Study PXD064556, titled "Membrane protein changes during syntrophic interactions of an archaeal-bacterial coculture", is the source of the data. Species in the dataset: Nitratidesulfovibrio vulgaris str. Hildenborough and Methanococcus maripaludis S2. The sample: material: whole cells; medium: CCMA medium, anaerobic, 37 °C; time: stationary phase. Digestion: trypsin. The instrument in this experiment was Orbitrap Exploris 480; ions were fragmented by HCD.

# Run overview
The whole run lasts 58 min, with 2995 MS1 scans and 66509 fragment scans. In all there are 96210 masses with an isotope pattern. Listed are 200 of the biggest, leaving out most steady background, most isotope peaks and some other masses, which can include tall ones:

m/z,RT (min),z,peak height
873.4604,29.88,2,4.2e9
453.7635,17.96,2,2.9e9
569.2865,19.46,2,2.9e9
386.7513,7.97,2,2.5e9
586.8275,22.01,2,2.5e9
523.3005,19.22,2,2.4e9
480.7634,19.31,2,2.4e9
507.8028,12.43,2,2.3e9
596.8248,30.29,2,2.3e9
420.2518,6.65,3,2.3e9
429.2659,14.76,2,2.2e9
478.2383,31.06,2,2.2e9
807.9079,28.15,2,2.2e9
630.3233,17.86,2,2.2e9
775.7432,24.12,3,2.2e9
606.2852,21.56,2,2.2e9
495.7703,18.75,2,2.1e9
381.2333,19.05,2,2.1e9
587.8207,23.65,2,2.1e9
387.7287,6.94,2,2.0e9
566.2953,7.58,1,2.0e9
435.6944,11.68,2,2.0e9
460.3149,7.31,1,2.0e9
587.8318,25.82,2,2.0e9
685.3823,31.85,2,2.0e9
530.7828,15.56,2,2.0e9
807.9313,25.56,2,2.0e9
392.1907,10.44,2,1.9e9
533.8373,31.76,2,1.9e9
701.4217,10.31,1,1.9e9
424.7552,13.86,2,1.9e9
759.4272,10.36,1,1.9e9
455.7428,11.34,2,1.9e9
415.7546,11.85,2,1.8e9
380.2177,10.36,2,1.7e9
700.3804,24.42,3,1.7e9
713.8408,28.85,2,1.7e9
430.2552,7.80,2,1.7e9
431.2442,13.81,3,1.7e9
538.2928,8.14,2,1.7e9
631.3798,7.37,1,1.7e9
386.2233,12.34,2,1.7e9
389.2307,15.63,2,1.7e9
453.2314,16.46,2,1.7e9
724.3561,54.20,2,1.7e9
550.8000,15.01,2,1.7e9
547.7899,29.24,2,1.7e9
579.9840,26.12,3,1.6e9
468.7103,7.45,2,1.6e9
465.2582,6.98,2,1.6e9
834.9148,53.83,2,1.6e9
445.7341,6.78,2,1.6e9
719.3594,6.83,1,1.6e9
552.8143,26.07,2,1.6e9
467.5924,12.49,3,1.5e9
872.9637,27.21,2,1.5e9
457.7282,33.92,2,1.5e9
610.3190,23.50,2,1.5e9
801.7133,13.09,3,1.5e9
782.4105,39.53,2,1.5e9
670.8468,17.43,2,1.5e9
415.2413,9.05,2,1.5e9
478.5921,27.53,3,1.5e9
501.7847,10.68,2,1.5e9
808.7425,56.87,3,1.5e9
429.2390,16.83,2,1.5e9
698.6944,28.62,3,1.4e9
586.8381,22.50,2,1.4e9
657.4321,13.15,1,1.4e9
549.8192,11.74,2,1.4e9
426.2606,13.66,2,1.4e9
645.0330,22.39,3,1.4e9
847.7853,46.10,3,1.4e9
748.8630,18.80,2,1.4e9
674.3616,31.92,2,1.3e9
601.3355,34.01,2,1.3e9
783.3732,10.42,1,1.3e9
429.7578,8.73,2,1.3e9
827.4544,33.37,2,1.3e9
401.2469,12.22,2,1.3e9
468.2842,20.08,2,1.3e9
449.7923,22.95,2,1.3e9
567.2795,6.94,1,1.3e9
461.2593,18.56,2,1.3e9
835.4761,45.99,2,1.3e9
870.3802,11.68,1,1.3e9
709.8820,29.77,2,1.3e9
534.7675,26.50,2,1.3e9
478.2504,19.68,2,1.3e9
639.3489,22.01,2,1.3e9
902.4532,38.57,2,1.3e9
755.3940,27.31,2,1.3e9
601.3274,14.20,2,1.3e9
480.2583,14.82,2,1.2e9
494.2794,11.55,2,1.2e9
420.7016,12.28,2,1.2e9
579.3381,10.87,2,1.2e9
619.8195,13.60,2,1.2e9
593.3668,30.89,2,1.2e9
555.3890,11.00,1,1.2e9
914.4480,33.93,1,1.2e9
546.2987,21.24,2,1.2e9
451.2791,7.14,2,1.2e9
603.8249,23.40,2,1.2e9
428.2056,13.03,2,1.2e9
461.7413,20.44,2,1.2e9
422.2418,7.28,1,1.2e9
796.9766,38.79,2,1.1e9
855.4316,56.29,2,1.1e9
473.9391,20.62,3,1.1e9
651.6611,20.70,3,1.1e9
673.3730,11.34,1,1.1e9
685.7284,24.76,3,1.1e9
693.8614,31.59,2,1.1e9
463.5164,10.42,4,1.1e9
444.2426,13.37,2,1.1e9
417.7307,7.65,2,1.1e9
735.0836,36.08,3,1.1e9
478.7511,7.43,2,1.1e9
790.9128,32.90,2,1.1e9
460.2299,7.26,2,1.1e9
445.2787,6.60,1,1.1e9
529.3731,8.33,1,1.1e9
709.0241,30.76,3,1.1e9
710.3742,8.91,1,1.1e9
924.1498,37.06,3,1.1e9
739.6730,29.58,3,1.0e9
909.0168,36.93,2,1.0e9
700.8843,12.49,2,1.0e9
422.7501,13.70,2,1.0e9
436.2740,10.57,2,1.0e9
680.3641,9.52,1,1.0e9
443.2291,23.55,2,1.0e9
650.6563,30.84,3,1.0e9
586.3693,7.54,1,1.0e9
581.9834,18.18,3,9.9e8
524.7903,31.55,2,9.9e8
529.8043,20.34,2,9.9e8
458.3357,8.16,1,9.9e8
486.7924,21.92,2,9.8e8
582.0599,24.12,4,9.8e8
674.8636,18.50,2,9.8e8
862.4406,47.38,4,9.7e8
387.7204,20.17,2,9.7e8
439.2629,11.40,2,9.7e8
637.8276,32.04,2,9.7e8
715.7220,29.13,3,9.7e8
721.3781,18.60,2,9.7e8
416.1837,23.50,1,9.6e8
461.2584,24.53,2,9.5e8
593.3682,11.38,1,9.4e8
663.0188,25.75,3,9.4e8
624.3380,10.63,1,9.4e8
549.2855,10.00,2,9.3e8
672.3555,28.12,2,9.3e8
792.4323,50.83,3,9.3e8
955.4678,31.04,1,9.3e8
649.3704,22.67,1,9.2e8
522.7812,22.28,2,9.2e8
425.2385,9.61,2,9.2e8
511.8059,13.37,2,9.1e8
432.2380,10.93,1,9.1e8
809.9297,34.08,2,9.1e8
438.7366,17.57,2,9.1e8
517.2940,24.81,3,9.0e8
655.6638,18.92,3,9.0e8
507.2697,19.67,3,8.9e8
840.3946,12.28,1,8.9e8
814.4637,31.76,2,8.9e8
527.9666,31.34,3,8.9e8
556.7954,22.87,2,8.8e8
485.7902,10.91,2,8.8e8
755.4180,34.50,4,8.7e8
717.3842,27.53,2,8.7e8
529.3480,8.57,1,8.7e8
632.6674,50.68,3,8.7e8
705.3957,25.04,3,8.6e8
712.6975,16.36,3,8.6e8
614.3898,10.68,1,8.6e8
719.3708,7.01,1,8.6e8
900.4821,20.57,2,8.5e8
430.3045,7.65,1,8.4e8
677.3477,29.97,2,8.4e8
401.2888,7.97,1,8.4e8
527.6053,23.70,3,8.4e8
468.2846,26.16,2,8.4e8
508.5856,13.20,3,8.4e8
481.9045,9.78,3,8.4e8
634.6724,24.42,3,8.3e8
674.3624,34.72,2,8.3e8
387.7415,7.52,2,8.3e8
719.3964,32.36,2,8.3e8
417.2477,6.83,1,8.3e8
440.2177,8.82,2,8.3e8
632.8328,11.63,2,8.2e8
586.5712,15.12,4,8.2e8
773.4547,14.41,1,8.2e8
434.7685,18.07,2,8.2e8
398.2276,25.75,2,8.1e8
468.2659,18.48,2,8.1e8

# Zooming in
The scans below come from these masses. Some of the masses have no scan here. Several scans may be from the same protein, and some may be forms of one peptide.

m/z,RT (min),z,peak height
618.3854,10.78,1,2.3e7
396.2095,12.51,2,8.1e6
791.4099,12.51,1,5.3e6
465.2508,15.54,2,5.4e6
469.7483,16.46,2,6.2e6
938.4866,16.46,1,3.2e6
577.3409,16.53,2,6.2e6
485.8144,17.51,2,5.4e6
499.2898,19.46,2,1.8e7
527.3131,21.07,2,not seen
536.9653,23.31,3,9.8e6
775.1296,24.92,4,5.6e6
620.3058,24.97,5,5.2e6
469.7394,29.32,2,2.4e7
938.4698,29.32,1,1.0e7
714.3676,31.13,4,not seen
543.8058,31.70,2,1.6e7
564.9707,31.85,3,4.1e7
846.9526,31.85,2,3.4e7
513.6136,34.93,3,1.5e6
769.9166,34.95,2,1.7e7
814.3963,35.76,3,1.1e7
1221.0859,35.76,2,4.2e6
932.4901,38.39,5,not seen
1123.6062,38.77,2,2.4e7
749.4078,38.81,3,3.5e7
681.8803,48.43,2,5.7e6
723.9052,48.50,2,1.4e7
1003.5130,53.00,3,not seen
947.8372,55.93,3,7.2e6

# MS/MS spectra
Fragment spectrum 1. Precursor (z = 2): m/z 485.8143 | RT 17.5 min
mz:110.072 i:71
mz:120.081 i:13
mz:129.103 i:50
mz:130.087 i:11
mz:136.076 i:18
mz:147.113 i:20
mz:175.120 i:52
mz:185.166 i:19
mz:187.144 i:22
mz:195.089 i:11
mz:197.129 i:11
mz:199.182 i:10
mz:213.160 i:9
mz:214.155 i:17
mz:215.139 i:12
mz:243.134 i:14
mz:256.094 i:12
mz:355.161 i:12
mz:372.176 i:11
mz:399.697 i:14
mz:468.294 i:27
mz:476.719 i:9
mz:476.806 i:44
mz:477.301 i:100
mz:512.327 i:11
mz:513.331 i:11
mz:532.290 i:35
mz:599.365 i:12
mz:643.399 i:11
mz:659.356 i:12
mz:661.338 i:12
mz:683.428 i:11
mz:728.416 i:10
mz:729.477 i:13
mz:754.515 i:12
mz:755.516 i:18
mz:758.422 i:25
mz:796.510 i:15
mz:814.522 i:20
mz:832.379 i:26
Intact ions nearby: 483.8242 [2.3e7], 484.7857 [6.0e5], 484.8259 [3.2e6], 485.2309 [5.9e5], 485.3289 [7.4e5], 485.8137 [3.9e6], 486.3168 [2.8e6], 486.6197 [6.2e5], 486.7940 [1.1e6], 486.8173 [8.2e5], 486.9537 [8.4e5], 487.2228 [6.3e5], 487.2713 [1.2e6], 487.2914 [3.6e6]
Proposed peptides:
* RQLLTALR	65%
* QLLTALRR	25%
Different peptides fit this precursor.
Source protein: Sigma-54 dependent transcriptional regulator (DVU_3142, Q726G6, Nitratidesulfovibrio vulgaris), if the peptide is right
Peak identities (top candidate): 477.301 precursor-NH3++ | 175.120 y1 | 476.806 precursor-H2O++ | 814.522 y7 | 796.510 b7 | 683.428 b6

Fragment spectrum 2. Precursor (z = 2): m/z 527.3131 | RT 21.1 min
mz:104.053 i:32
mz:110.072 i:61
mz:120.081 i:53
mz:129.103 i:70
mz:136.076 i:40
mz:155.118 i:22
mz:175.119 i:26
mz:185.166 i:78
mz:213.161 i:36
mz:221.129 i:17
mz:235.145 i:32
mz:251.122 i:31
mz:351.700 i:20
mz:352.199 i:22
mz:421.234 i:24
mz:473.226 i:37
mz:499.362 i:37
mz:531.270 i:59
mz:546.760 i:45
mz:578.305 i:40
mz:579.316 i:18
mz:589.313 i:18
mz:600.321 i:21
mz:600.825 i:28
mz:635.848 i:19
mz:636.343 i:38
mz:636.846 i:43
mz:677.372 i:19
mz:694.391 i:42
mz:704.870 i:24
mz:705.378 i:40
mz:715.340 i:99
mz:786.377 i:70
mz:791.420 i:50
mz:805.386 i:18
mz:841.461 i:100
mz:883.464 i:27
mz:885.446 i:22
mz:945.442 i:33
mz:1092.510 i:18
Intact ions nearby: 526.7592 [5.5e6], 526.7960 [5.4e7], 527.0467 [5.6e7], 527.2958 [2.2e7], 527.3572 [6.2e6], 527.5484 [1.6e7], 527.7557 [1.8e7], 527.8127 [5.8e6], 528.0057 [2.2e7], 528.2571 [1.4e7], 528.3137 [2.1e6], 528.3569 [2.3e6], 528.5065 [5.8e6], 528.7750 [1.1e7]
Proposed peptides:
* LVFYVERK	90%
Source protein: Large ribosomal subunit protein uL23 (rpl23, Q6LX09, Methanococcus maripaludis)
Peak identities: 841.461 y6 | 185.166 a2 | 129.103 y1-H2O | 120.081 F immonium | 694.391 y5 | 136.076 Y immonium | 213.161 b2 | 421.234 y6++ | 677.372 y5-NH3
Probable co-eluting peptide: VRSEGADAVMFGGYHPEASK (4+), giving 715.340 b7 | 786.377 b8 | 885.446 b9 | 945.442 y9 | 1092.510 y10

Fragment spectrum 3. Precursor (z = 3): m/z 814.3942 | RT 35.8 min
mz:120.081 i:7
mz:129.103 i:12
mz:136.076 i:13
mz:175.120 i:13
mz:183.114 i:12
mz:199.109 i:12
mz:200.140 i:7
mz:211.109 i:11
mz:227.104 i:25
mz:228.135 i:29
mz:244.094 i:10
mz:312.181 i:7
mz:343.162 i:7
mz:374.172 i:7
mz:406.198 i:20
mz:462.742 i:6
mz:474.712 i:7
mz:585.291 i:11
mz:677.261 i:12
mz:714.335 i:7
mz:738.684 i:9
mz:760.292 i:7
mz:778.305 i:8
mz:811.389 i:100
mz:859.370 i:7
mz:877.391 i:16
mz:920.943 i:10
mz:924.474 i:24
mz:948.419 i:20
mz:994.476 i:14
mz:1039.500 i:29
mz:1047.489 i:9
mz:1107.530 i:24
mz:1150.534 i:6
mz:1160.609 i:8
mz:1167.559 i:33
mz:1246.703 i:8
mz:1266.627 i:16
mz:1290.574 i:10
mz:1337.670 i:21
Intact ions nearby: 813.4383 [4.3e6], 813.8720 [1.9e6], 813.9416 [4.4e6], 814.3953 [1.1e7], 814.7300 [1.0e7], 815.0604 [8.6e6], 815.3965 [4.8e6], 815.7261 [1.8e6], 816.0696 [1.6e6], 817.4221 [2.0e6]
Proposed peptides:
* INPEFGMDTVAVQDLPESWHR	99%
Source protein: AP endonuclease, family 2 (DVU_0538, Q72EN9, Nitratidesulfovibrio vulgaris)
Peak identities: 811.389 y6 | 1167.559 y9 | 228.135 b2 | 1039.500 y8 | 227.104 int PE | 1107.530 y19++ | 924.474 y7 | 1337.670 y11 | 406.198 y6++ | 1266.627 y10 | 994.476 y17++ | 175.120 y1 | 199.109 int PE-CO | 677.261 int PEFGMD | 585.291 y4 | 211.109 b2-NH3 | 920.943 y16++ | 244.094 int QD | 738.684 y19+++ | 343.162 int VQD | 374.172 int PEF | 200.140 a2 | 120.081 F immonium | 714.335 y5 | 312.181 y2 | 462.742 y7++ | 1150.534 y9-NH3

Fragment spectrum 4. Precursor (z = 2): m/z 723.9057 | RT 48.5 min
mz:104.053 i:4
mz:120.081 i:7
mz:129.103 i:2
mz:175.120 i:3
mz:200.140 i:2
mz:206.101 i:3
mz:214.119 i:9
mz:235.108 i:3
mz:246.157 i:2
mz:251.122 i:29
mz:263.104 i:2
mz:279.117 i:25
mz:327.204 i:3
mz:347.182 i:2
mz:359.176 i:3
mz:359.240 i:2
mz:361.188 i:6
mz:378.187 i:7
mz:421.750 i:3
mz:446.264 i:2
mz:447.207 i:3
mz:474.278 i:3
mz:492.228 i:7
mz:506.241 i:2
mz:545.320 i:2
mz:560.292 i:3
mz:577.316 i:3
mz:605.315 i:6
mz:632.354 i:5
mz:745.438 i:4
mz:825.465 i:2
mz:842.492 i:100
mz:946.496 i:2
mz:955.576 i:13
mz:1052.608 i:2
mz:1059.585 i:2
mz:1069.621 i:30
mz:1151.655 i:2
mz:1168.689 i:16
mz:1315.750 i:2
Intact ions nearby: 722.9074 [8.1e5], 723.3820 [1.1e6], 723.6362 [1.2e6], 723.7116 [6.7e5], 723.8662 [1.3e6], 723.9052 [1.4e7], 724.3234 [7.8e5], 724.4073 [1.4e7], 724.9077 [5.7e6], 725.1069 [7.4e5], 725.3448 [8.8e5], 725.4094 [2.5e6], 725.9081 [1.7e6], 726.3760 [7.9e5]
Proposed peptides:
* MFVNLPLSWIAR	99%
Source protein: AP endonuclease, family 2 (DVU_0538, Q72EN9, Nitratidesulfovibrio vulgaris)
Peak identities: 842.492 y7 | 1069.621 y9 | 251.122 a2 | 279.117 b2 | 1168.689 y10 | 955.576 y8 | 214.119 int VN | 120.081 F immonium | 378.187 b3 | 492.228 b4 | 361.188 int FVN | 605.315 b5 | 632.354 y5 | 104.053 M immonium | 745.438 y6 | 421.750 y7++ | 577.316 a5 | 175.120 y1 | 327.204 int VNL | 825.465 y7-NH3 | 1151.655 y10-NH3 | 246.157 y2 | 545.320 y4 | 1315.750 y11 | 359.240 y3

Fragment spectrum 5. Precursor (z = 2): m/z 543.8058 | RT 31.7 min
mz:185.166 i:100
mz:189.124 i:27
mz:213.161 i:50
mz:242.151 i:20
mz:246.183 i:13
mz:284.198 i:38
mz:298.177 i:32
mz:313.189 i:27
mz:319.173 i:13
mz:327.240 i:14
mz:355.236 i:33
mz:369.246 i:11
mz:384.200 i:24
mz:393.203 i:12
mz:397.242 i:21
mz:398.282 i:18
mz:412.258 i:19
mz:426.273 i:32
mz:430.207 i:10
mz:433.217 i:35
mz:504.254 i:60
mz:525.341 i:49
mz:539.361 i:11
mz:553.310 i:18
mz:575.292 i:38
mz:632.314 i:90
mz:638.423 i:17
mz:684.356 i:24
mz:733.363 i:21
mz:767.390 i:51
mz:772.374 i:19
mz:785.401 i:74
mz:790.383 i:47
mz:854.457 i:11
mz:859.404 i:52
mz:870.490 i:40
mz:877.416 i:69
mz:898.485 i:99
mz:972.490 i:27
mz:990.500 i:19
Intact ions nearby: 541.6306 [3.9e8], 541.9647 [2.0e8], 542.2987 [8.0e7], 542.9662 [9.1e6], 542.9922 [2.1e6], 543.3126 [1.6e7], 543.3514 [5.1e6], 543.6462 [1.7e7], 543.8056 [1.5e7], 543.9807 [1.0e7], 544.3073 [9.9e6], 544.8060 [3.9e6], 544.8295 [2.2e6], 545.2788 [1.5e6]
Proposed peptides:
* ARPEVMTLLG	90%
Source protein: AP endonuclease, family 2 (DVU_0538, Q72EN9, Nitratidesulfovibrio vulgaris)
Peak identities: 898.485 b8 | 785.401 b7 | 767.390 b7-H2O | 870.490 a8 | 189.124 y2 | 384.200 b7-H2O++ | 684.356 b6 | 553.310 b5 | 393.203 b7++
Probable co-eluting peptide: IVAAIGLLSGTGAANSGR (3+), giving 213.161 b2 | 284.198 b3 | 319.173 y3 | 355.236 b4 | 433.217 y4 | 504.254 y5 | 525.341 b6 | 575.292 y6 | 632.314 y7 | 638.423 b7 | 733.363 y8 | 790.383 y9 | 877.416 y10 | 990.500 y11

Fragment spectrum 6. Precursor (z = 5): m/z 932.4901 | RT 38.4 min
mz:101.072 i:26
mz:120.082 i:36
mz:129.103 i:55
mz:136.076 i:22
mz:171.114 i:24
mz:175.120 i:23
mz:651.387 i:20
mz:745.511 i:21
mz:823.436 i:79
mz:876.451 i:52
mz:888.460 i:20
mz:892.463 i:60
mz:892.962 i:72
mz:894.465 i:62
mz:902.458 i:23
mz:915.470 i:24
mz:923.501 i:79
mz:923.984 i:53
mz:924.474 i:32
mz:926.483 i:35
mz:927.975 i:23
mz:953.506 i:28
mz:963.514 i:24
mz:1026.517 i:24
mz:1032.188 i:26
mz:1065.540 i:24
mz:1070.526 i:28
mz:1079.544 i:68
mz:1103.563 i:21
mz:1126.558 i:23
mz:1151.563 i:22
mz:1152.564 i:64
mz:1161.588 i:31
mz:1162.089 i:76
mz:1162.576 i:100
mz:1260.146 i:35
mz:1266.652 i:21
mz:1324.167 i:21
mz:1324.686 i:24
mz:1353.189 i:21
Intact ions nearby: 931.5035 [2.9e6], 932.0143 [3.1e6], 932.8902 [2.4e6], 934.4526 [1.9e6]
Proposed peptides: unidentified

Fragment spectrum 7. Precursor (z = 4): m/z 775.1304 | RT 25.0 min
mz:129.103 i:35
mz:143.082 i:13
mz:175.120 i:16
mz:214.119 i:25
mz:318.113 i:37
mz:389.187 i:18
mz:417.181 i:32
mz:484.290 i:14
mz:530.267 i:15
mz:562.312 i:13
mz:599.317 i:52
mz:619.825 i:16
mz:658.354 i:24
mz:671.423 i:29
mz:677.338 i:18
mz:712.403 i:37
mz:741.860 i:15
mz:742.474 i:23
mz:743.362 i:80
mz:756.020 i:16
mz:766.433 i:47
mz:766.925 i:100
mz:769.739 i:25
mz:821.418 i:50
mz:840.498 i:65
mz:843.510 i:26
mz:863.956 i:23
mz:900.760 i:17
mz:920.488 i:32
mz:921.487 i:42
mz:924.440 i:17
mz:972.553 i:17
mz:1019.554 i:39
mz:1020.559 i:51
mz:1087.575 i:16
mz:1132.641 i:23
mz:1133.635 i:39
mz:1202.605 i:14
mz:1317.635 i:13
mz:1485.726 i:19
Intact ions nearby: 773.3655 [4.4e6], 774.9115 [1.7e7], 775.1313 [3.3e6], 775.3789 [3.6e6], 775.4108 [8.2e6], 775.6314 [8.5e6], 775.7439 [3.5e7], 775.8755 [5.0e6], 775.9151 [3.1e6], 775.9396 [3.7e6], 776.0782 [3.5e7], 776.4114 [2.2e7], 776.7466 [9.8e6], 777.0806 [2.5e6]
Proposed peptides:
* AAALASLYAPHHMIGHVSWDGSQHGADAAR	60%
Source protein: AP endonuclease, family 2 (DVU_0538, Q72EN9, Nitratidesulfovibrio vulgaris), if the peptide is right
Peak identities: 821.418 b16++ | 214.119 b3 | 900.760 y25+++ | 924.440 y26+++ | 756.020 y21+++ | 175.120 y1 | 143.082 b2
Probable co-eluting peptide: MDAVIVVYPEEKR (2+), giving 318.113 b3 | 417.181 b4 | 530.267 b5 | 658.354 y5 | 920.488 y7 | 1019.554 y8 | 1132.641 y9

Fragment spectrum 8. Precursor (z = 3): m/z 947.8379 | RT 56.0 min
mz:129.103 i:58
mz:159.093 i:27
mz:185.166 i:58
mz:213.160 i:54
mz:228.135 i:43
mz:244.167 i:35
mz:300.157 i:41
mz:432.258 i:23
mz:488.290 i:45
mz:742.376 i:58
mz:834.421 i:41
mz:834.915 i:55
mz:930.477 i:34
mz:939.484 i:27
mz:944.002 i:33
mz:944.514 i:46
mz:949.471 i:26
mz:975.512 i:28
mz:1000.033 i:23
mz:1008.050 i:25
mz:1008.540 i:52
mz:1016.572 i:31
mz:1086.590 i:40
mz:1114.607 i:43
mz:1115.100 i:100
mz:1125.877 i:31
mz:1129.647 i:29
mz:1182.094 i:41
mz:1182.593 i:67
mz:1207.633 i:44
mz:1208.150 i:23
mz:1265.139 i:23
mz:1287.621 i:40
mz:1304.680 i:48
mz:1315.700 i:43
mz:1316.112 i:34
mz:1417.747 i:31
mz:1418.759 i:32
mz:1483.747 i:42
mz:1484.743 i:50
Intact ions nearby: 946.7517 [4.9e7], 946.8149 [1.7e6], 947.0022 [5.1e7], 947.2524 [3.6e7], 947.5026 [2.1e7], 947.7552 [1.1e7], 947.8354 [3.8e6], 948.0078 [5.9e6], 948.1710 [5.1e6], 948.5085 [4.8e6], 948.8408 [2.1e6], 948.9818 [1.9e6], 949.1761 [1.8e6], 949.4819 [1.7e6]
Proposed peptides:
* VLTDGQGGVQGAVEIITDLSELVDKER	90%
Source protein: Sigma-54 dependent transcriptional regulator (DVU_3142, Q726G6, Nitratidesulfovibrio vulgaris)
Peak identities: 1115.100 y21++ isotope | 1182.593 b13 | 185.166 a2 | 213.160 b2 | 1304.680 y11 | 1114.607 y21++ | 228.135 int GAV | 300.157 int AVE | 1287.621 y11-NH3 | 944.002 y17++ | 1418.759 y12 isotope | 1417.747 y12 | 975.512 y8 | 1008.050 y18++ | 432.258 y3

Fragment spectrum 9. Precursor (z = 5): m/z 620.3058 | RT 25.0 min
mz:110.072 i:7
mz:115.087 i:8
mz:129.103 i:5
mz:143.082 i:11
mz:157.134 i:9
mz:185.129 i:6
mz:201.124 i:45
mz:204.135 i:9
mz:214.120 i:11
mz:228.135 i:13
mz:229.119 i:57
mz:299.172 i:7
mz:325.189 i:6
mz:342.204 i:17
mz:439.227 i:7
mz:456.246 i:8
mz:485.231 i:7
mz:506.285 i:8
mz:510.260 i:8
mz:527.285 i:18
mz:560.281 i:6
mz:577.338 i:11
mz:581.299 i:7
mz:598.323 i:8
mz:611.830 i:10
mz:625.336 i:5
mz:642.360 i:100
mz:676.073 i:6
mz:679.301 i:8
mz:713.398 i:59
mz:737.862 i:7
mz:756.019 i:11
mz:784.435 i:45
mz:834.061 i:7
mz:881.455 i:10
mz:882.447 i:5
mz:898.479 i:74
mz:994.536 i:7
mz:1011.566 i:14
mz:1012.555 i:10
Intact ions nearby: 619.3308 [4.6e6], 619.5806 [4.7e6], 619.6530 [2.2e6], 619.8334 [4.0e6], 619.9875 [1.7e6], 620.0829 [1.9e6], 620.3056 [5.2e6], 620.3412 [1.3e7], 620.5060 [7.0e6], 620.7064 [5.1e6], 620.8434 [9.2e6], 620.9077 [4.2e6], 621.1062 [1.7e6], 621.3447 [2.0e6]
Proposed peptides:
* AAALASLYAPHHMIGHVSWDGSQHGADAAR	60%
Source protein: AP endonuclease, family 2 (DVU_0538, Q72EN9, Nitratidesulfovibrio vulgaris), if the peptide is right
Peak identities: 143.082 b2 | 756.019 y21+++ | 214.120 b3 | 679.301 y13++ | 115.087 a2 | 834.061 y23+++ | 110.072 H immonium | 485.231 y10++ | 560.281 y6
Probable co-eluting peptide: DLLNAAPNNLGK (2+), giving 204.135 y2 | 229.119 b2 | 342.204 b3 | 456.246 b4 | 527.285 b5 | 598.323 b6 | 642.360 y6 | 713.398 y7 | 784.435 y8 | 898.479 y9 | 1011.566 y10

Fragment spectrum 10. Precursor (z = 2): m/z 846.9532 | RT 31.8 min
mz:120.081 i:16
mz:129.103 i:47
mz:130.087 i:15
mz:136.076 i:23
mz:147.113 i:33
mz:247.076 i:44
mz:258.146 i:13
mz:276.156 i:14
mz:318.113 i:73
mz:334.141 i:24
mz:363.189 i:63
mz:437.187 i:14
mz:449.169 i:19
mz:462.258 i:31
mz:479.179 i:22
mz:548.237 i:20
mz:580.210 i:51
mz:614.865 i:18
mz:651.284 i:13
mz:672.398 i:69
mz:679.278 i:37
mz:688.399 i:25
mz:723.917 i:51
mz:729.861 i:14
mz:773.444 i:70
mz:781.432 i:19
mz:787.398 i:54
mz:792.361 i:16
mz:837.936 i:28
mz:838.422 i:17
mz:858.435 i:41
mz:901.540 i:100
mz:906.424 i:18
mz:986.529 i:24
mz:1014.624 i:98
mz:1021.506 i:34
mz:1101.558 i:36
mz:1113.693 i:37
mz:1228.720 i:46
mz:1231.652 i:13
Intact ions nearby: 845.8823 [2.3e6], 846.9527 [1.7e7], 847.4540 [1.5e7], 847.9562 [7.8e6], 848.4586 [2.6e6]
Proposed peptides:
* MDAFDVIKTPIVSEK	99%
Source protein: Large ribosomal subunit protein uL23 (rpl23, Q6LX09, Methanococcus maripaludis)
Peak identities: 901.540 y8 | 1014.624 y9 | 318.113 b3 | 773.444 y7 | 672.398 y6 | 363.189 y3 | 723.917 y13++ | 580.210 b5 | 129.103 y1-H2O | 1228.720 y11 | 247.076 b2 | 1113.693 y10 | 679.278 b6 | 1021.506 b9 | 147.113 y1 | 462.258 y4 | 688.399 y12++ | 334.141 int DAF | 449.169 int DAFD | 781.432 y14++ | 614.865 y11++ | 120.081 F immonium | 792.361 b7 | 130.087 y1-NH3 | 276.156 y2 | 1231.652 b11 | 258.146 y2-H2O | 651.284 a6

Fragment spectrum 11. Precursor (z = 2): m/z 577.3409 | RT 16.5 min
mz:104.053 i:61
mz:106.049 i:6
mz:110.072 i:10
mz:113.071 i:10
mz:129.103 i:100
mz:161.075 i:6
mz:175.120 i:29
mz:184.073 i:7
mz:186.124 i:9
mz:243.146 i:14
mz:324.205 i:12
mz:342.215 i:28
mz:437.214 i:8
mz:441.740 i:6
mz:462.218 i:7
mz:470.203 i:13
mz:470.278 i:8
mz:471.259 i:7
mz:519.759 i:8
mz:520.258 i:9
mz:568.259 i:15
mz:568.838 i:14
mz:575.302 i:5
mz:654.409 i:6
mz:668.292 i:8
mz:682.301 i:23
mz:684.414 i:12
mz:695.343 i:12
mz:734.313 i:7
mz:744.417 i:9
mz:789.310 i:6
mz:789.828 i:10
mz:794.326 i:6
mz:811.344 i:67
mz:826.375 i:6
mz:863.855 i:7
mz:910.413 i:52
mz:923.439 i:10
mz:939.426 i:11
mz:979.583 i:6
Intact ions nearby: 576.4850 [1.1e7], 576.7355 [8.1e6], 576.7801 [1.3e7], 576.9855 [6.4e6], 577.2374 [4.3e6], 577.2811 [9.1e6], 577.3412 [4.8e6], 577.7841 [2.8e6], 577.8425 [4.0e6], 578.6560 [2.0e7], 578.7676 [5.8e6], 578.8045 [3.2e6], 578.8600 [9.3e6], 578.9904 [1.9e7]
Proposed peptides:
* RVVDALPVER	25%
Source protein: AP endonuclease, family 2 (DVU_0538, Q72EN9, Nitratidesulfovibrio vulgaris), if the peptide is right
Peak identities: 175.120 y1 | 684.414 y6 | 470.278 b4
Probable co-eluting peptide: GGKVENMFDR (2+), giving 243.146 b3 | 342.215 b4 | 437.214 y3 | 471.259 b5 | 568.259 y4 | 682.301 y5 | 811.344 y6 | 910.413 y7

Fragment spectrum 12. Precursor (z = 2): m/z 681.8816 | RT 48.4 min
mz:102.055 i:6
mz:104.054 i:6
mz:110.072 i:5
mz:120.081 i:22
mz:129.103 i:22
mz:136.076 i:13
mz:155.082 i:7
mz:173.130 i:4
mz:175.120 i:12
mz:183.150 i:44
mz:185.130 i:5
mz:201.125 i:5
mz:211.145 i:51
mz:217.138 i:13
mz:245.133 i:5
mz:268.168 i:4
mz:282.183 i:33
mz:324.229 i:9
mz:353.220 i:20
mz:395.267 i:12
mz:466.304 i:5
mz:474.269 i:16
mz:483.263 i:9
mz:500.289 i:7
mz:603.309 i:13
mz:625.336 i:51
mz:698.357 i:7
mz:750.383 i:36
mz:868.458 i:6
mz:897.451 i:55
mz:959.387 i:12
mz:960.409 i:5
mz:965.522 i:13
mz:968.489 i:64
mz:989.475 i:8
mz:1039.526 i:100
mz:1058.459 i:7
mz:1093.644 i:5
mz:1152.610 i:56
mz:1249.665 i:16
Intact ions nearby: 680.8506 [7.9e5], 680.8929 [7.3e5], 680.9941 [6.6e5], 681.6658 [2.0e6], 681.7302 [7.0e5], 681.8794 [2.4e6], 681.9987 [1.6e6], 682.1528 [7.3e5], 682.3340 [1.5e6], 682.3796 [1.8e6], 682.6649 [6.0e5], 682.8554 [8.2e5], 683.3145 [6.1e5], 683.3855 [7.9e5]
Proposed peptides:
* IPLAAFFEGLER	99%
Source protein: AP endonuclease, family 2 (DVU_0538, Q72EN9, Nitratidesulfovibrio vulgaris)
Peak identities: 1039.526 y9 | 968.489 y8 | 1152.610 y10 | 897.451 y7 | 211.145 b2 | 625.336 y11++ | 183.150 a2 | 750.383 y6 | 282.183 int PLA | 120.081 F immonium | 353.220 int PLAA | 1249.665 y11 | 474.269 y4 | 603.309 y5 | 175.120 y1 | 395.267 b4 | 324.229 b3 | 500.289 int PLAAF | 102.055 E immonium | 466.304 b5 | 185.130 int LA

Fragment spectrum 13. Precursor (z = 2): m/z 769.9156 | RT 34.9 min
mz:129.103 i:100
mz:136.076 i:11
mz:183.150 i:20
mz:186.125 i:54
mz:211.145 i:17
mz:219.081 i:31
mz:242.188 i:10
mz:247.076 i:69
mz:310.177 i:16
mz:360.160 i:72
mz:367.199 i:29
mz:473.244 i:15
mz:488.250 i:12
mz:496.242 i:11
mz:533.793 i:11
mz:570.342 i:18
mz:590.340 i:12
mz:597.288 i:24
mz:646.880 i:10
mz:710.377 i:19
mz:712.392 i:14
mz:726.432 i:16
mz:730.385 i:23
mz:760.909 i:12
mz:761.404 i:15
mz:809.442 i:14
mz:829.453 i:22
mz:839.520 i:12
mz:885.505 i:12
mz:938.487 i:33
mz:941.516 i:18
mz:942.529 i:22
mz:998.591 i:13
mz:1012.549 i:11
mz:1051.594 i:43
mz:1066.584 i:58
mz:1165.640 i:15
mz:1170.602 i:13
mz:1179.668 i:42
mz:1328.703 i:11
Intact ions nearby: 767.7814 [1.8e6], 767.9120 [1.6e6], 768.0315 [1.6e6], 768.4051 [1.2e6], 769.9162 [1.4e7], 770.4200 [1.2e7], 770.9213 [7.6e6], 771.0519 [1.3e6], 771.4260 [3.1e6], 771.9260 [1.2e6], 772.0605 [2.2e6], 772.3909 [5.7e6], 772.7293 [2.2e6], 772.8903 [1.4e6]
Proposed peptides:
* DMIIKEVLTEGKY	99%
Source protein: Uncharacterized protein (DVU_0965, Q72DG4, Nitratidesulfovibrio vulgaris)
Peak identities: 360.160 b3 | 247.076 b2 | 1066.584 y9 | 186.125 int GK | 1179.668 y10 | 938.487 y8 | 219.081 a2 | 367.199 y3 | 597.288 y5 | 730.385 b6 | 829.453 b7 | 942.529 b8 | 710.377 y6 | 310.177 y2 | 473.244 b4 | 761.404 precursor-NH3++ | 809.442 y7 | 712.392 y12++ | 760.909 precursor-H2O++ | 590.340 y10++ | 496.242 y4 | 533.793 y9++ | 136.076 Y immonium | 646.880 y11++ | 242.188 int IK

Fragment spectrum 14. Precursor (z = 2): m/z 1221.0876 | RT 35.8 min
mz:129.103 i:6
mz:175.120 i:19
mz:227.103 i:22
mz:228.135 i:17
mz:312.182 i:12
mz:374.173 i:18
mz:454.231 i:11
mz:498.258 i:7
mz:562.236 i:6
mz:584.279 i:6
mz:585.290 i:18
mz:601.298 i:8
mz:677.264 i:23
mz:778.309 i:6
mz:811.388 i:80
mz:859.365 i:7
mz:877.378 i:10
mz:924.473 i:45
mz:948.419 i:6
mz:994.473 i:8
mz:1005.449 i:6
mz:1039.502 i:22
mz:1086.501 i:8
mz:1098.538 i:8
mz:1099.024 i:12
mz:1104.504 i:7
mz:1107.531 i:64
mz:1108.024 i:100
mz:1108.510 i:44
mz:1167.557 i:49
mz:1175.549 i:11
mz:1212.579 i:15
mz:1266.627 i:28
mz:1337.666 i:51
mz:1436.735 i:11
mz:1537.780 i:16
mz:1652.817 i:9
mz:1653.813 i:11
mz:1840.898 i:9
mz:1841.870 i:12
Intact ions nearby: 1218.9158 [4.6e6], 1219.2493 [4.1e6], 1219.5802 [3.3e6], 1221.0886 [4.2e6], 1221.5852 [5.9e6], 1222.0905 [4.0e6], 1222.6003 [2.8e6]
Same neutral mass as scan 3, at another charge and at about the same time. Shared peaks include scan 3's y6, y7, y8, y9, y10, y11, y17++ and y19++.
Proposed peptides:
* INPEFGMDTVAVQDLPESWHR	99%
Source protein: AP endonuclease, family 2 (DVU_0538, Q72EN9, Nitratidesulfovibrio vulgaris)
Peak identities: 1108.024 y19++ isotope | 811.388 y6 | 1107.531 y19++ | 1337.666 y11 | 1167.557 y9 | 924.473 y7 | 1266.627 y10 | 677.264 int PEFGMD | 1039.502 y8 | 227.103 int PE | 175.120 y1 | 374.173 int PEF | 585.290 y4 | 228.135 b2 | 1537.780 y13 | 1212.579 precursor-NH3++ | 312.182 y2 | 454.231 b4 | 1436.735 y12 | 1175.549 b11 | 1653.813 y14 isotope | 1652.817 y14 | 994.473 y17++ | 1086.501 b10-H2O | 601.298 b5 | 498.258 y3 | 1104.504 b10 | 584.279 b5-NH3 | 1005.449 b9 | 562.236 int PEFGM

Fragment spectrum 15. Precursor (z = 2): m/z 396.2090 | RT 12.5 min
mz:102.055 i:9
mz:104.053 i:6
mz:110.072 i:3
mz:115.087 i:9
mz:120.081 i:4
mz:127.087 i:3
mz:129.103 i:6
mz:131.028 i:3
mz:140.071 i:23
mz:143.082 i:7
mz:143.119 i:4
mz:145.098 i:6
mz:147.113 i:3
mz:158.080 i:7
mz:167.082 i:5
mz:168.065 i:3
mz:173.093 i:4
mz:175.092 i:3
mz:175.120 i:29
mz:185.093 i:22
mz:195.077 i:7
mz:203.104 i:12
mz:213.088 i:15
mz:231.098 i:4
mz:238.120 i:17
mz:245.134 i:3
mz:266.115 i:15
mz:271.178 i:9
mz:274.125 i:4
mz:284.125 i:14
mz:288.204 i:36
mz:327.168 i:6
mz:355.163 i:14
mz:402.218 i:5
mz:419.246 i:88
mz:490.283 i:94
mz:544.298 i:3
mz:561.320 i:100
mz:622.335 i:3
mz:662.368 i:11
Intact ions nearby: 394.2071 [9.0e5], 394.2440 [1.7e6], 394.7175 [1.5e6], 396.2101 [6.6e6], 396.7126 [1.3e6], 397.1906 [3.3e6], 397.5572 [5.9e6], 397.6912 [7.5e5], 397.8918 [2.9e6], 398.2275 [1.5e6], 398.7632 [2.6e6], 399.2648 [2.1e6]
Proposed peptides:
* ETAAMLR	99%
Source protein: AP endonuclease, family 2 (DVU_0538, Q72EN9, Nitratidesulfovibrio vulgaris)
Peak identities: 561.320 y5 | 490.283 y4 | 419.246 y3 | 288.204 y2 | 175.120 y1 | 213.088 b2-H2O | 355.163 b4-H2O | 284.125 b3-H2O | 203.104 a2 | 662.368 y6 | 271.178 y2-NH3 | 102.055 a1 | 115.087 int AA-CO | 143.082 int AA | 104.053 M immonium | 145.098 int TA-CO | 402.218 y3-NH3 | 231.098 b2 | 173.093 int TA | 274.125 int AAM | 245.134 int ML | 544.298 y5-NH3

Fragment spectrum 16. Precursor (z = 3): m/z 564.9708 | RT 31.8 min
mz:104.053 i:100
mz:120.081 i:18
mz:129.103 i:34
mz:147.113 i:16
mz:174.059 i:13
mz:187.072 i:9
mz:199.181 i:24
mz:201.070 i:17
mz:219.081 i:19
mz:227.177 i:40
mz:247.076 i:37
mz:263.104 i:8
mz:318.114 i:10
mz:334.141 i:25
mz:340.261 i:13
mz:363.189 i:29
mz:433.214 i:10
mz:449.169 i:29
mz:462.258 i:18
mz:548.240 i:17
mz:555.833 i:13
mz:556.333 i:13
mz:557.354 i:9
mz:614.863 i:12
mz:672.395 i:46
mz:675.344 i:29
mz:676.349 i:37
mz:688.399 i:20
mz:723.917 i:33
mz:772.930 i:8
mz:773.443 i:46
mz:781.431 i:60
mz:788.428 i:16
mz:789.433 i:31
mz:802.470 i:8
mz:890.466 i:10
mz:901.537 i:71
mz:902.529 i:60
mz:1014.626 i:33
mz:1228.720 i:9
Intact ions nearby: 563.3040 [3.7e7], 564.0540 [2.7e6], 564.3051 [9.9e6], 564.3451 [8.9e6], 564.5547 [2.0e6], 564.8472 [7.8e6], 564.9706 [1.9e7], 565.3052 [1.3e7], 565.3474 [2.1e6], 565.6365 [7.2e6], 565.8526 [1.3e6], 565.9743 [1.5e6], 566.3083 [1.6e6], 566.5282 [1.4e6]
The same neutral mass as scan 10, at another charge and at about the same time. The peaks in common include that scan's y7, y8, y9, y11, y11++, y12++, y13++ and y14++.
Proposed peptides:
* MDAFDVIKTPIVSEK	99%
Source protein: Large ribosomal subunit protein uL23 (rpl23, Q6LX09, Methanococcus maripaludis)
Peak identities: 104.053 M immonium | 901.537 y8 | 781.431 y14++ | 672.395 y6 | 773.443 y7 | 247.076 b2 | 129.103 y1-H2O | 723.917 y13++ | 1014.626 y9 | 363.189 y3 | 449.169 int DAFD | 334.141 int DAF | 688.399 y12++ | 219.081 a2 | 120.081 F immonium | 462.258 y4 | 147.113 y1 | 614.863 y11++ | 318.114 b3 | 1228.720 y11 | 557.354 y10++ | 187.072 int DA | 263.104 int FD

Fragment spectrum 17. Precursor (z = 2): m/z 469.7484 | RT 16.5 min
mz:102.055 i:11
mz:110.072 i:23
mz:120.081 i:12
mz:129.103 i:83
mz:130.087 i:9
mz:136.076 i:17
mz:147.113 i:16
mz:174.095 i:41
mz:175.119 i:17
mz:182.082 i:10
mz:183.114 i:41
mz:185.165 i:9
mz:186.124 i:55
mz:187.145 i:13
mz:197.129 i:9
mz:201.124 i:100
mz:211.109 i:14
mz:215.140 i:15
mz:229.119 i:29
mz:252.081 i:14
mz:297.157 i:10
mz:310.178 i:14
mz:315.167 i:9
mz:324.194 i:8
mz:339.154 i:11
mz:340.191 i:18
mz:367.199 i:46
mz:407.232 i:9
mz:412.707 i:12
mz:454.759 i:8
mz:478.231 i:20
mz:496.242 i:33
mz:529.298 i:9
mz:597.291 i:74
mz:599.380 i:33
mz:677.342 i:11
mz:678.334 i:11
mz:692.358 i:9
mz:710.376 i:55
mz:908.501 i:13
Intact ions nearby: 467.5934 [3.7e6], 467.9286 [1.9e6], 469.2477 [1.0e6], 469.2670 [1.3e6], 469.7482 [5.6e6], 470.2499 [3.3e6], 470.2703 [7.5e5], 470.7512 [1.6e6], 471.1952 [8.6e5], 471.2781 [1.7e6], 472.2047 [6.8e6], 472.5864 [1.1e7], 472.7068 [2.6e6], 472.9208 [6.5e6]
Compared with scan 13, this peptide measures about 600.33 Da lighter. Shared peaks include that scan's y2, y3, y4, y5 and y6. Shifted by that mass: that scan's b7 to 229.119 (b2 here).
Proposed peptides:
* EVLTEGKY	99%
Source protein: Uncharacterized protein (DVU_0965, Q72DG4, Nitratidesulfovibrio vulgaris)
Peak identities: 201.124 a2 | 597.291 y5 | 186.124 int GK | 710.376 y6 | 367.199 y3 | 496.242 y4 | 229.119 b2 | 478.231 y4-H2O | 136.076 Y immonium | 215.140 int LT | 310.178 y2 | 211.109 b2-H2O | 187.145 int LT-CO | 102.055 a1 | 182.082 y1 | 297.157 int EGK-H2O | 692.358 y6-H2O | 315.167 int EGK | 197.129 int LT-H2O | 324.194 b3-H2O

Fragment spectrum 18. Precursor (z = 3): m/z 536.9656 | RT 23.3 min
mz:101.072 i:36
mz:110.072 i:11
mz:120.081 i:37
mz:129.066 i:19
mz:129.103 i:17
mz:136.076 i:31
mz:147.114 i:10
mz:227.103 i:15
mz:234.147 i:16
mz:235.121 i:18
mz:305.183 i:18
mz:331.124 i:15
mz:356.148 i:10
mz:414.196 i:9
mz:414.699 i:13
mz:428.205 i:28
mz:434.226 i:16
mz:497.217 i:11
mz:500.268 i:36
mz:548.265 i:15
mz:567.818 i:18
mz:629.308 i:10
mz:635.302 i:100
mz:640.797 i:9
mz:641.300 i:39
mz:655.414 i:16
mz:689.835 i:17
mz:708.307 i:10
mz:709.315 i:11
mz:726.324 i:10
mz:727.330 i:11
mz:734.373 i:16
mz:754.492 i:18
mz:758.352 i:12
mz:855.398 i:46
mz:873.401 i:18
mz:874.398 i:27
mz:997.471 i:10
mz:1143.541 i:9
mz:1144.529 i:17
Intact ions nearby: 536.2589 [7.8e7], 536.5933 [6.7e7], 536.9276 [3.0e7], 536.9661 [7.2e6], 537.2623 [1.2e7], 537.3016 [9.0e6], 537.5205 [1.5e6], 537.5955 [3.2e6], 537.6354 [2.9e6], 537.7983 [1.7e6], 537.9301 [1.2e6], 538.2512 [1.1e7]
Proposed peptides:
* KTQIIAVPEEPMPR	90%
Source protein: Uncharacterized protein (DVU_0965, Q72DG4, Nitratidesulfovibrio vulgaris)
Peak identities: 855.398 y7 | 500.268 y4 | 101.072 Q immonium | 428.205 y7++ | 754.492 b7 | 655.414 b6 | 758.352 y6 | 356.148 int PEE | 629.308 y5
Probable co-eluting peptide: GATPHFDFVSNEASK (3+), giving 129.066 b2 | 147.114 y1 | 234.147 y2 | 305.183 y3 | 434.226 y4 | 548.265 y5 | 635.302 y6 | 726.324 b7 | 734.373 y7

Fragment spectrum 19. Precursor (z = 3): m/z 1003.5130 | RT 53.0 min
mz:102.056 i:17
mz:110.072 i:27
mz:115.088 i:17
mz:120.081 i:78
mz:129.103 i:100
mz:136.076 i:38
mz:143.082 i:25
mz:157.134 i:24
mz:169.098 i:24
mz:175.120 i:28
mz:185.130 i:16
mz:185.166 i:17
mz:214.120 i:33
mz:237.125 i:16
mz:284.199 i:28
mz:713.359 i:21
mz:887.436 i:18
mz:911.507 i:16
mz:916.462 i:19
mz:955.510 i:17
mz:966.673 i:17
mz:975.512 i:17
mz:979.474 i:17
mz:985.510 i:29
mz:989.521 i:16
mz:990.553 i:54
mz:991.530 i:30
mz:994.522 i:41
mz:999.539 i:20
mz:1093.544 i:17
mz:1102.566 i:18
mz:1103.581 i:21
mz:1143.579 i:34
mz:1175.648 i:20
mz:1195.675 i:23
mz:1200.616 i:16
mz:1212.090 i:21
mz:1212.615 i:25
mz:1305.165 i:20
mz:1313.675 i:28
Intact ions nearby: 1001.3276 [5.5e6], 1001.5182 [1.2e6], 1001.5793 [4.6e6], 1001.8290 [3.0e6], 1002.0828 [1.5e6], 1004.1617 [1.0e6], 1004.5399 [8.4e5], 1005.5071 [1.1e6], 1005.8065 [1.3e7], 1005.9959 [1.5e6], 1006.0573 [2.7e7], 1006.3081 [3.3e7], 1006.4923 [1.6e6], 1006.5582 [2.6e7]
Proposed peptides: no confident match

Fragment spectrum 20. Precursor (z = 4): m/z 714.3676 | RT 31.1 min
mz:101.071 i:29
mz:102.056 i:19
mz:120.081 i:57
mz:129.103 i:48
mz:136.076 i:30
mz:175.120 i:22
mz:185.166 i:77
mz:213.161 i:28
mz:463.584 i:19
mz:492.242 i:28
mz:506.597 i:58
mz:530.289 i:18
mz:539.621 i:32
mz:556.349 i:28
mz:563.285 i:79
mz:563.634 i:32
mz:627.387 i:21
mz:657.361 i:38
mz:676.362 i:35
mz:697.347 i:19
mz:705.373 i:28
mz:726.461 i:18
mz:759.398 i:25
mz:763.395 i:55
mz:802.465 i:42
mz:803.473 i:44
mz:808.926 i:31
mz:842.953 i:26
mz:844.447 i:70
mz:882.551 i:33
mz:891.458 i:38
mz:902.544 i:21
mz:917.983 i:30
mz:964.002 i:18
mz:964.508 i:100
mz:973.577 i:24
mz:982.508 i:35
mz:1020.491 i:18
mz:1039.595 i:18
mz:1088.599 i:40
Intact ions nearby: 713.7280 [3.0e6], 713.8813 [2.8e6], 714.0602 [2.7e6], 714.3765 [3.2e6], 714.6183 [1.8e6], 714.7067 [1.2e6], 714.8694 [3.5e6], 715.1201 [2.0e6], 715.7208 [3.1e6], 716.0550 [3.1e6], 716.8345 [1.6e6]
Proposed peptides:
* RGVKPSATLEPHDEVAFEQSLAWMR	99%
Source protein: AP endonuclease, family 2 (DVU_0538, Q72EN9, Nitratidesulfovibrio vulgaris)
Peak identities: 563.285 y4 | 844.447 b16++ | 506.597 b14+++ | 120.081 F immonium | 763.395 y6 | 891.458 y7 | 676.362 y5 | 982.508 b18++ | 539.621 b15+++ | 808.926 b15++ | 917.983 b17++ | 101.071 Q immonium | 492.242 y3 | 759.398 b14++ | 175.120 y1 | 102.056 E immonium | 463.584 b13+++ | 1020.491 y8 | 1039.595 b10

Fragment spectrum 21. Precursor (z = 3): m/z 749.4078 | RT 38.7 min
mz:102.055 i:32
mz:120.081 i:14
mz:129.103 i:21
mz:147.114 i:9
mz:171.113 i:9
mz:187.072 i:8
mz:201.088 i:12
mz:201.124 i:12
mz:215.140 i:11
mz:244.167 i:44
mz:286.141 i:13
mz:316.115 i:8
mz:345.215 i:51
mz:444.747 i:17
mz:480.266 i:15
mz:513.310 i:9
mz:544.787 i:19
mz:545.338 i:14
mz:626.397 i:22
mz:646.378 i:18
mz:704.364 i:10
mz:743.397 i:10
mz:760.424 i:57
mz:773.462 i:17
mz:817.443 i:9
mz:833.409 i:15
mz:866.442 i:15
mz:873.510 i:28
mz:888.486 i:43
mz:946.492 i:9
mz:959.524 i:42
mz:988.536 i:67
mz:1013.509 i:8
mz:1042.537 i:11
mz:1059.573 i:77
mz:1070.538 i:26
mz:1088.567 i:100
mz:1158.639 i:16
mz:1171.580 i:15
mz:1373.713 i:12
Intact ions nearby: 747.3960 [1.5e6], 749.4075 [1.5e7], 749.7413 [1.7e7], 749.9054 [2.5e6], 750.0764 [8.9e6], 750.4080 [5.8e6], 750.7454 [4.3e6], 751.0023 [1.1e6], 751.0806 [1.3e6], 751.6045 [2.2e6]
Proposed peptides:
* AAIKELFDAEVADINTSITPK	99%
Source protein: Large ribosomal subunit protein uL23 (rpl23, Q6LX09, Methanococcus maripaludis)
Peak identities: 1088.567 b10 | 1059.573 y10 | 988.536 y9 | 760.424 y7 | 345.215 y3 | 244.167 y2 | 888.486 b8 | 959.524 b9 | 102.055 E immonium | 873.510 y8 | 129.103 y1-H2O | 544.787 b10++ | 646.378 y6 | 444.747 b8++ | 773.462 b7 | 1158.639 y11 | 480.266 b9++ | 120.081 F immonium | 286.141 int VAD | 1373.713 b13 | 201.088 int AE | 201.124 int SI | 1042.537 y10-NH3 | 215.140 int IT | 743.397 precursor-H2O+++ | 147.114 y1 | 171.113 int VA | 513.310 b5 | 187.072 int DA | 316.115 int DAE

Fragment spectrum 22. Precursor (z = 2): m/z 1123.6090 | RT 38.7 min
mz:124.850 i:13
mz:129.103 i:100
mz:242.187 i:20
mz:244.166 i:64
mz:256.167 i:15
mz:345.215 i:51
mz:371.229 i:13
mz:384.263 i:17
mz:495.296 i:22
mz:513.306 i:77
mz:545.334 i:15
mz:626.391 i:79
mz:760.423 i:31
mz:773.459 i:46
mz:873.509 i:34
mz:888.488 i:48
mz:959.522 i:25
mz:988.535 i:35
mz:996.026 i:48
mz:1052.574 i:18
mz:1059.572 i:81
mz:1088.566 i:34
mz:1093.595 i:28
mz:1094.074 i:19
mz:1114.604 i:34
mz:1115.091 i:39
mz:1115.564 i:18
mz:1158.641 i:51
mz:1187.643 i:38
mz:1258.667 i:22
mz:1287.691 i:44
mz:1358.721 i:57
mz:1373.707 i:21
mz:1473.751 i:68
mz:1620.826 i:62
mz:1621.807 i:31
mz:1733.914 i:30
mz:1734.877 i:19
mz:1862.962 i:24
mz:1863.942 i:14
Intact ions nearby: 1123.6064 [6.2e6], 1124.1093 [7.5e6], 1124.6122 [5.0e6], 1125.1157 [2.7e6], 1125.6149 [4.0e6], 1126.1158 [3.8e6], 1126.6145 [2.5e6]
Same neutral mass as scan 21, at another charge and at about the same time. Recurring here: scan 21's b13, y2, y3, y7, y8, y9, y10 and y11.
Proposed peptides:
* AAIKELFDAEVADINTSITPK	99%
Source protein: Large ribosomal subunit protein uL23 (rpl23, Q6LX09, Methanococcus maripaludis)
Peak identities: 129.103 y1-H2O | 1059.572 y10 | 626.391 b6 | 513.306 b5 | 1473.751 y14 | 244.166 y2 | 1620.826 y15 | 1358.721 y13 | 345.215 y3 | 1158.641 y11 | 996.026 y18++ | 888.488 b8 | 773.459 b7 | 1287.691 y12 | 1115.091 precursor-NH3++ | 1187.643 b11 | 988.535 y9 | 1088.566 b10 | 873.509 y8 | 1114.604 precursor-H2O++ | 760.423 y7 | 1733.914 y16 | 959.522 b9 | 1862.962 y17 | 1258.667 b12 | 495.296 b5-H2O | 1373.707 b13 | 242.187 int IK | 1052.574 y19++ | 384.263 b4 | 545.334 y5 | 256.167 b3 | 371.229 int IKE

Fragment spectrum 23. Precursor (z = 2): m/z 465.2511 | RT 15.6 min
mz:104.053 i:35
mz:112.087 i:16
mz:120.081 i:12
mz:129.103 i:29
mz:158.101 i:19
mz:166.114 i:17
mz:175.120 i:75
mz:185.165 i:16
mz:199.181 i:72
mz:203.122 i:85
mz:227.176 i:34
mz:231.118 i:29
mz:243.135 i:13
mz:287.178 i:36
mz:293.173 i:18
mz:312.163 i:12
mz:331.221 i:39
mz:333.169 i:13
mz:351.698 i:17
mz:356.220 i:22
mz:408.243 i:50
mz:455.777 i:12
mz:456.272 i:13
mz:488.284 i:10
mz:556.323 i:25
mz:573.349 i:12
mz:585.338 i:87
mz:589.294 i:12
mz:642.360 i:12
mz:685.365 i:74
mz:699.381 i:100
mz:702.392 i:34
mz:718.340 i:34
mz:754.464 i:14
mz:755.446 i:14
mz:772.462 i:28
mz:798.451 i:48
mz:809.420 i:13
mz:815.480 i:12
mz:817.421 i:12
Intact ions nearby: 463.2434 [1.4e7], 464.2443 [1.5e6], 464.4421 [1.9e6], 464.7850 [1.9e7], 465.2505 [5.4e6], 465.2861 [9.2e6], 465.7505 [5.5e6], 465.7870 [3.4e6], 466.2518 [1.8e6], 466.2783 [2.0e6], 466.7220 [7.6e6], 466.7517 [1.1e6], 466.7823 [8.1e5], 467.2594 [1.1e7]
Proposed peptides:
* MVNPALER	99%
Source protein: Sigma-54 dependent transcriptional regulator (DVU_3142, Q726G6, Nitratidesulfovibrio vulgaris)
Peak identities: 699.381 y6 | 585.338 y5 | 203.122 a2 | 175.120 y1 | 798.451 y7 | 104.053 M immonium | 231.118 b2 | 293.173 y5++ | 112.087 R-NH3 immonium | 488.284 y4
Probable co-eluting peptide: LLELERR (2+), giving 227.176 b2 | 331.221 y2 | 356.220 b3 | 573.349 y4 | 702.392 y5 | 815.480 y6

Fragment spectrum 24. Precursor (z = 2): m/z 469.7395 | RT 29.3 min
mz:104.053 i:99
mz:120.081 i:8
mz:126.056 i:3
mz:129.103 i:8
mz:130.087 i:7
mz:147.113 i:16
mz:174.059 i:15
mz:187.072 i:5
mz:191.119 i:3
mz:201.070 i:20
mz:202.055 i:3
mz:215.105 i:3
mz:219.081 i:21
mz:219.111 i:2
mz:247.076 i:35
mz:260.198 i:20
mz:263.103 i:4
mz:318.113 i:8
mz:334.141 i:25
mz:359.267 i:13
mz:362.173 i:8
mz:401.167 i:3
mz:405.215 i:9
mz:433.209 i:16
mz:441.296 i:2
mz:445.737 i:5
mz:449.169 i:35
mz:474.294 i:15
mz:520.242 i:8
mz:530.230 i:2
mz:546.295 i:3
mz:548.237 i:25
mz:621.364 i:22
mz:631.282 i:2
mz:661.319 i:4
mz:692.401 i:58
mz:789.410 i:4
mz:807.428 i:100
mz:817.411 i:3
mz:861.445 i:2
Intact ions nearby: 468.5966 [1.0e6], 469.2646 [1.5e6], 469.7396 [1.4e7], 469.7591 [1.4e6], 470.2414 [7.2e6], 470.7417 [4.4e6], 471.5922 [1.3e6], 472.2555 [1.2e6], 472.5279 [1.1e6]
Against scan 16, the neutral mass is about 754.43 Da lighter. Recurring here: that scan's b2, b3 and y1. Moved by the same mass: that scan's y9 to 260.198 (y2 here), y11 to 474.294 (y4 here).
Proposed peptides:
* MDAFDVIK	99%
Source protein: Large ribosomal subunit protein uL23 (rpl23, Q6LX09, Methanococcus maripaludis)
Peak identities: 807.428 y7 | 104.053 M immonium | 692.401 y6 | 247.076 b2 | 449.169 int DAFD | 334.141 int DAF | 621.364 y5 | 219.081 a2 | 260.198 y2 | 147.113 y1 | 433.209 int AFDV | 474.294 y4 | 359.267 y3 | 120.081 F immonium | 129.103 y1-H2O | 362.173 int FDV | 318.113 b3 | 130.087 y1-NH3 | 187.072 int DA | 789.410 y7-H2O | 263.103 int FD | 215.105 int DV

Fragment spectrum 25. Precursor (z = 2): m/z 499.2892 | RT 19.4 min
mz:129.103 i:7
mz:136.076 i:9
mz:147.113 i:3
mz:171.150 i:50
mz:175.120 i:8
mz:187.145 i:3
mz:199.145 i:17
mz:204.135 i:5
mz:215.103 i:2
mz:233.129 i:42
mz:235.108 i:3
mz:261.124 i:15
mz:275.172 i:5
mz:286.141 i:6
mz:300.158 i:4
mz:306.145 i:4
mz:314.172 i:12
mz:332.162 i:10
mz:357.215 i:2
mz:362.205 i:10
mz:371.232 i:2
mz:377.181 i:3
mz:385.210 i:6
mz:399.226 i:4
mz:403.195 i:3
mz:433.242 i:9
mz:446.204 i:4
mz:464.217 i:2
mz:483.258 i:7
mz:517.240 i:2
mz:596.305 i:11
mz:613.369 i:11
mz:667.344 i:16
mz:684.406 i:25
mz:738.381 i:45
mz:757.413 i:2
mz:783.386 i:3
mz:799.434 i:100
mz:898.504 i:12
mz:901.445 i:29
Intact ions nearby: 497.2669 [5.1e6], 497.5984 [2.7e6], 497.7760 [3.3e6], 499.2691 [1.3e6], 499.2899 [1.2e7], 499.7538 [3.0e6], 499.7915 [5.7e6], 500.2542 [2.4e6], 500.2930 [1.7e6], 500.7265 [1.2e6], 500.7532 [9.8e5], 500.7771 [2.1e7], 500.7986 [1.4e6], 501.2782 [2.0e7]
Proposed peptides:
* VVDALPVER	99%
Source protein: AP endonuclease, family 2 (DVU_0538, Q72EN9, Nitratidesulfovibrio vulgaris)
Peak identities: 799.434 y7 | 171.150 a2 | 684.406 y6 | 199.145 b2 | 314.172 b3 | 898.504 y8 | 613.369 y5 | 175.120 y1 | 483.258 y4-NH3 | 286.141 int VDA | 385.210 b4 | 399.226 int VDAL | 300.158 int DAL | 357.215 a4 | 215.103 int VD

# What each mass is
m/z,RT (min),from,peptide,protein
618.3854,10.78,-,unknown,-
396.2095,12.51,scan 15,ETAAMLR,"AP endonuclease, family 2 (Q72EN9)"
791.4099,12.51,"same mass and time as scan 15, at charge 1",ETAAMLR,"AP endonuclease, family 2 (Q72EN9)"
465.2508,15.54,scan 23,MVNPALER,Sigma-54 dependent transcriptional regulator (Q726G6)
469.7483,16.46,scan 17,EVLTEGKY,Uncharacterized protein (Q72DG4)
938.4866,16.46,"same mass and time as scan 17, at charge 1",EVLTEGKY,Uncharacterized protein (Q72DG4)
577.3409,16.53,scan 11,RVVDALPVER (only a guess),"AP endonuclease, family 2 (Q72EN9), if the peptide is right"
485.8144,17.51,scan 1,RQLLTALR (uncertain),"Sigma-54 dependent transcriptional regulator (Q726G6), if the peptide is right"
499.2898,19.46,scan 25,VVDALPVER,"AP endonuclease, family 2 (Q72EN9)"
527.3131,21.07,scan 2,LVFYVERK,rpl23
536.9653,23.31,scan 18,KTQIIAVPEEPMPR,Uncharacterized protein (Q72DG4)
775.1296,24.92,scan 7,AAALASLYAPHHMIGHVSWDGSQHGADAAR (uncertain),"AP endonuclease, family 2 (Q72EN9), if the peptide is right"
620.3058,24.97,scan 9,AAALASLYAPHHMIGHVSWDGSQHGADAAR (uncertain),"AP endonuclease, family 2 (Q72EN9), if the peptide is right"
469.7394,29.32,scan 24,MDAFDVIK,rpl23
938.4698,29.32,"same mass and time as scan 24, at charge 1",MDAFDVIK,rpl23
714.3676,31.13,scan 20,RGVKPSATLEPHDEVAFEQSLAWMR,"AP endonuclease, family 2 (Q72EN9)"
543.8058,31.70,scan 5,ARPEVMTLLG,"AP endonuclease, family 2 (Q72EN9)"
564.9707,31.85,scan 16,MDAFDVIKTPIVSEK,rpl23
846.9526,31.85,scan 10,MDAFDVIKTPIVSEK,rpl23
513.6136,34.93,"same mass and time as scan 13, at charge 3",DMIIKEVLTEGKY,Uncharacterized protein (Q72DG4)
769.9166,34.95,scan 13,DMIIKEVLTEGKY,Uncharacterized protein (Q72DG4)
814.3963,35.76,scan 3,INPEFGMDTVAVQDLPESWHR,"AP endonuclease, family 2 (Q72EN9)"
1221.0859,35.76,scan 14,INPEFGMDTVAVQDLPESWHR,"AP endonuclease, family 2 (Q72EN9)"
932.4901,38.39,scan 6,unknown,-
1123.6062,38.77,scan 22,AAIKELFDAEVADINTSITPK,rpl23
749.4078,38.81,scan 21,AAIKELFDAEVADINTSITPK,rpl23
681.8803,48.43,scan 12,IPLAAFFEGLER,"AP endonuclease, family 2 (Q72EN9)"
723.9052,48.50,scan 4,MFVNLPLSWIAR,"AP endonuclease, family 2 (Q72EN9)"
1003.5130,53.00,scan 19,unknown,-
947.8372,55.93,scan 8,VLTDGQGGVQGAVEIITDLSELVDKER,Sigma-54 dependent transcriptional regulator (Q726G6)

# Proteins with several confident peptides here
- Scans 2, 10, 16, 21, 22 and 24: 4 peptides of Large ribosomal subunit protein uL23 (rpl23, Q6LX09, Methanococcus maripaludis). These scans cover residues 1-15, 26-33 and 41-61 of its 86 residues.
- Scans 3, 4, 5, 12, 14, 15, 20 and 25: 7 peptides of AP endonuclease, family 2 (DVU_0538, Q72EN9, Nitratidesulfovibrio vulgaris). These scans cover residues 1-12, 25-52, 152-160 and 216-262 of its 262 residues. Scans 7, 9 and 11 may belong here too.
- Scans 8 and 23: 2 peptides of Sigma-54 dependent transcriptional regulator (DVU_3142, Q726G6, Nitratidesulfovibrio vulgaris). These scans cover residues 31-38 and 103-129 of its 567 residues. Scan 1 may belong here too.
- Scans 13, 17 and 18: 3 peptides of Uncharacterized protein (DVU_0965, Q72DG4, Nitratidesulfovibrio vulgaris). These scans cover residues 26-39 and 46-58 of its 58 residues.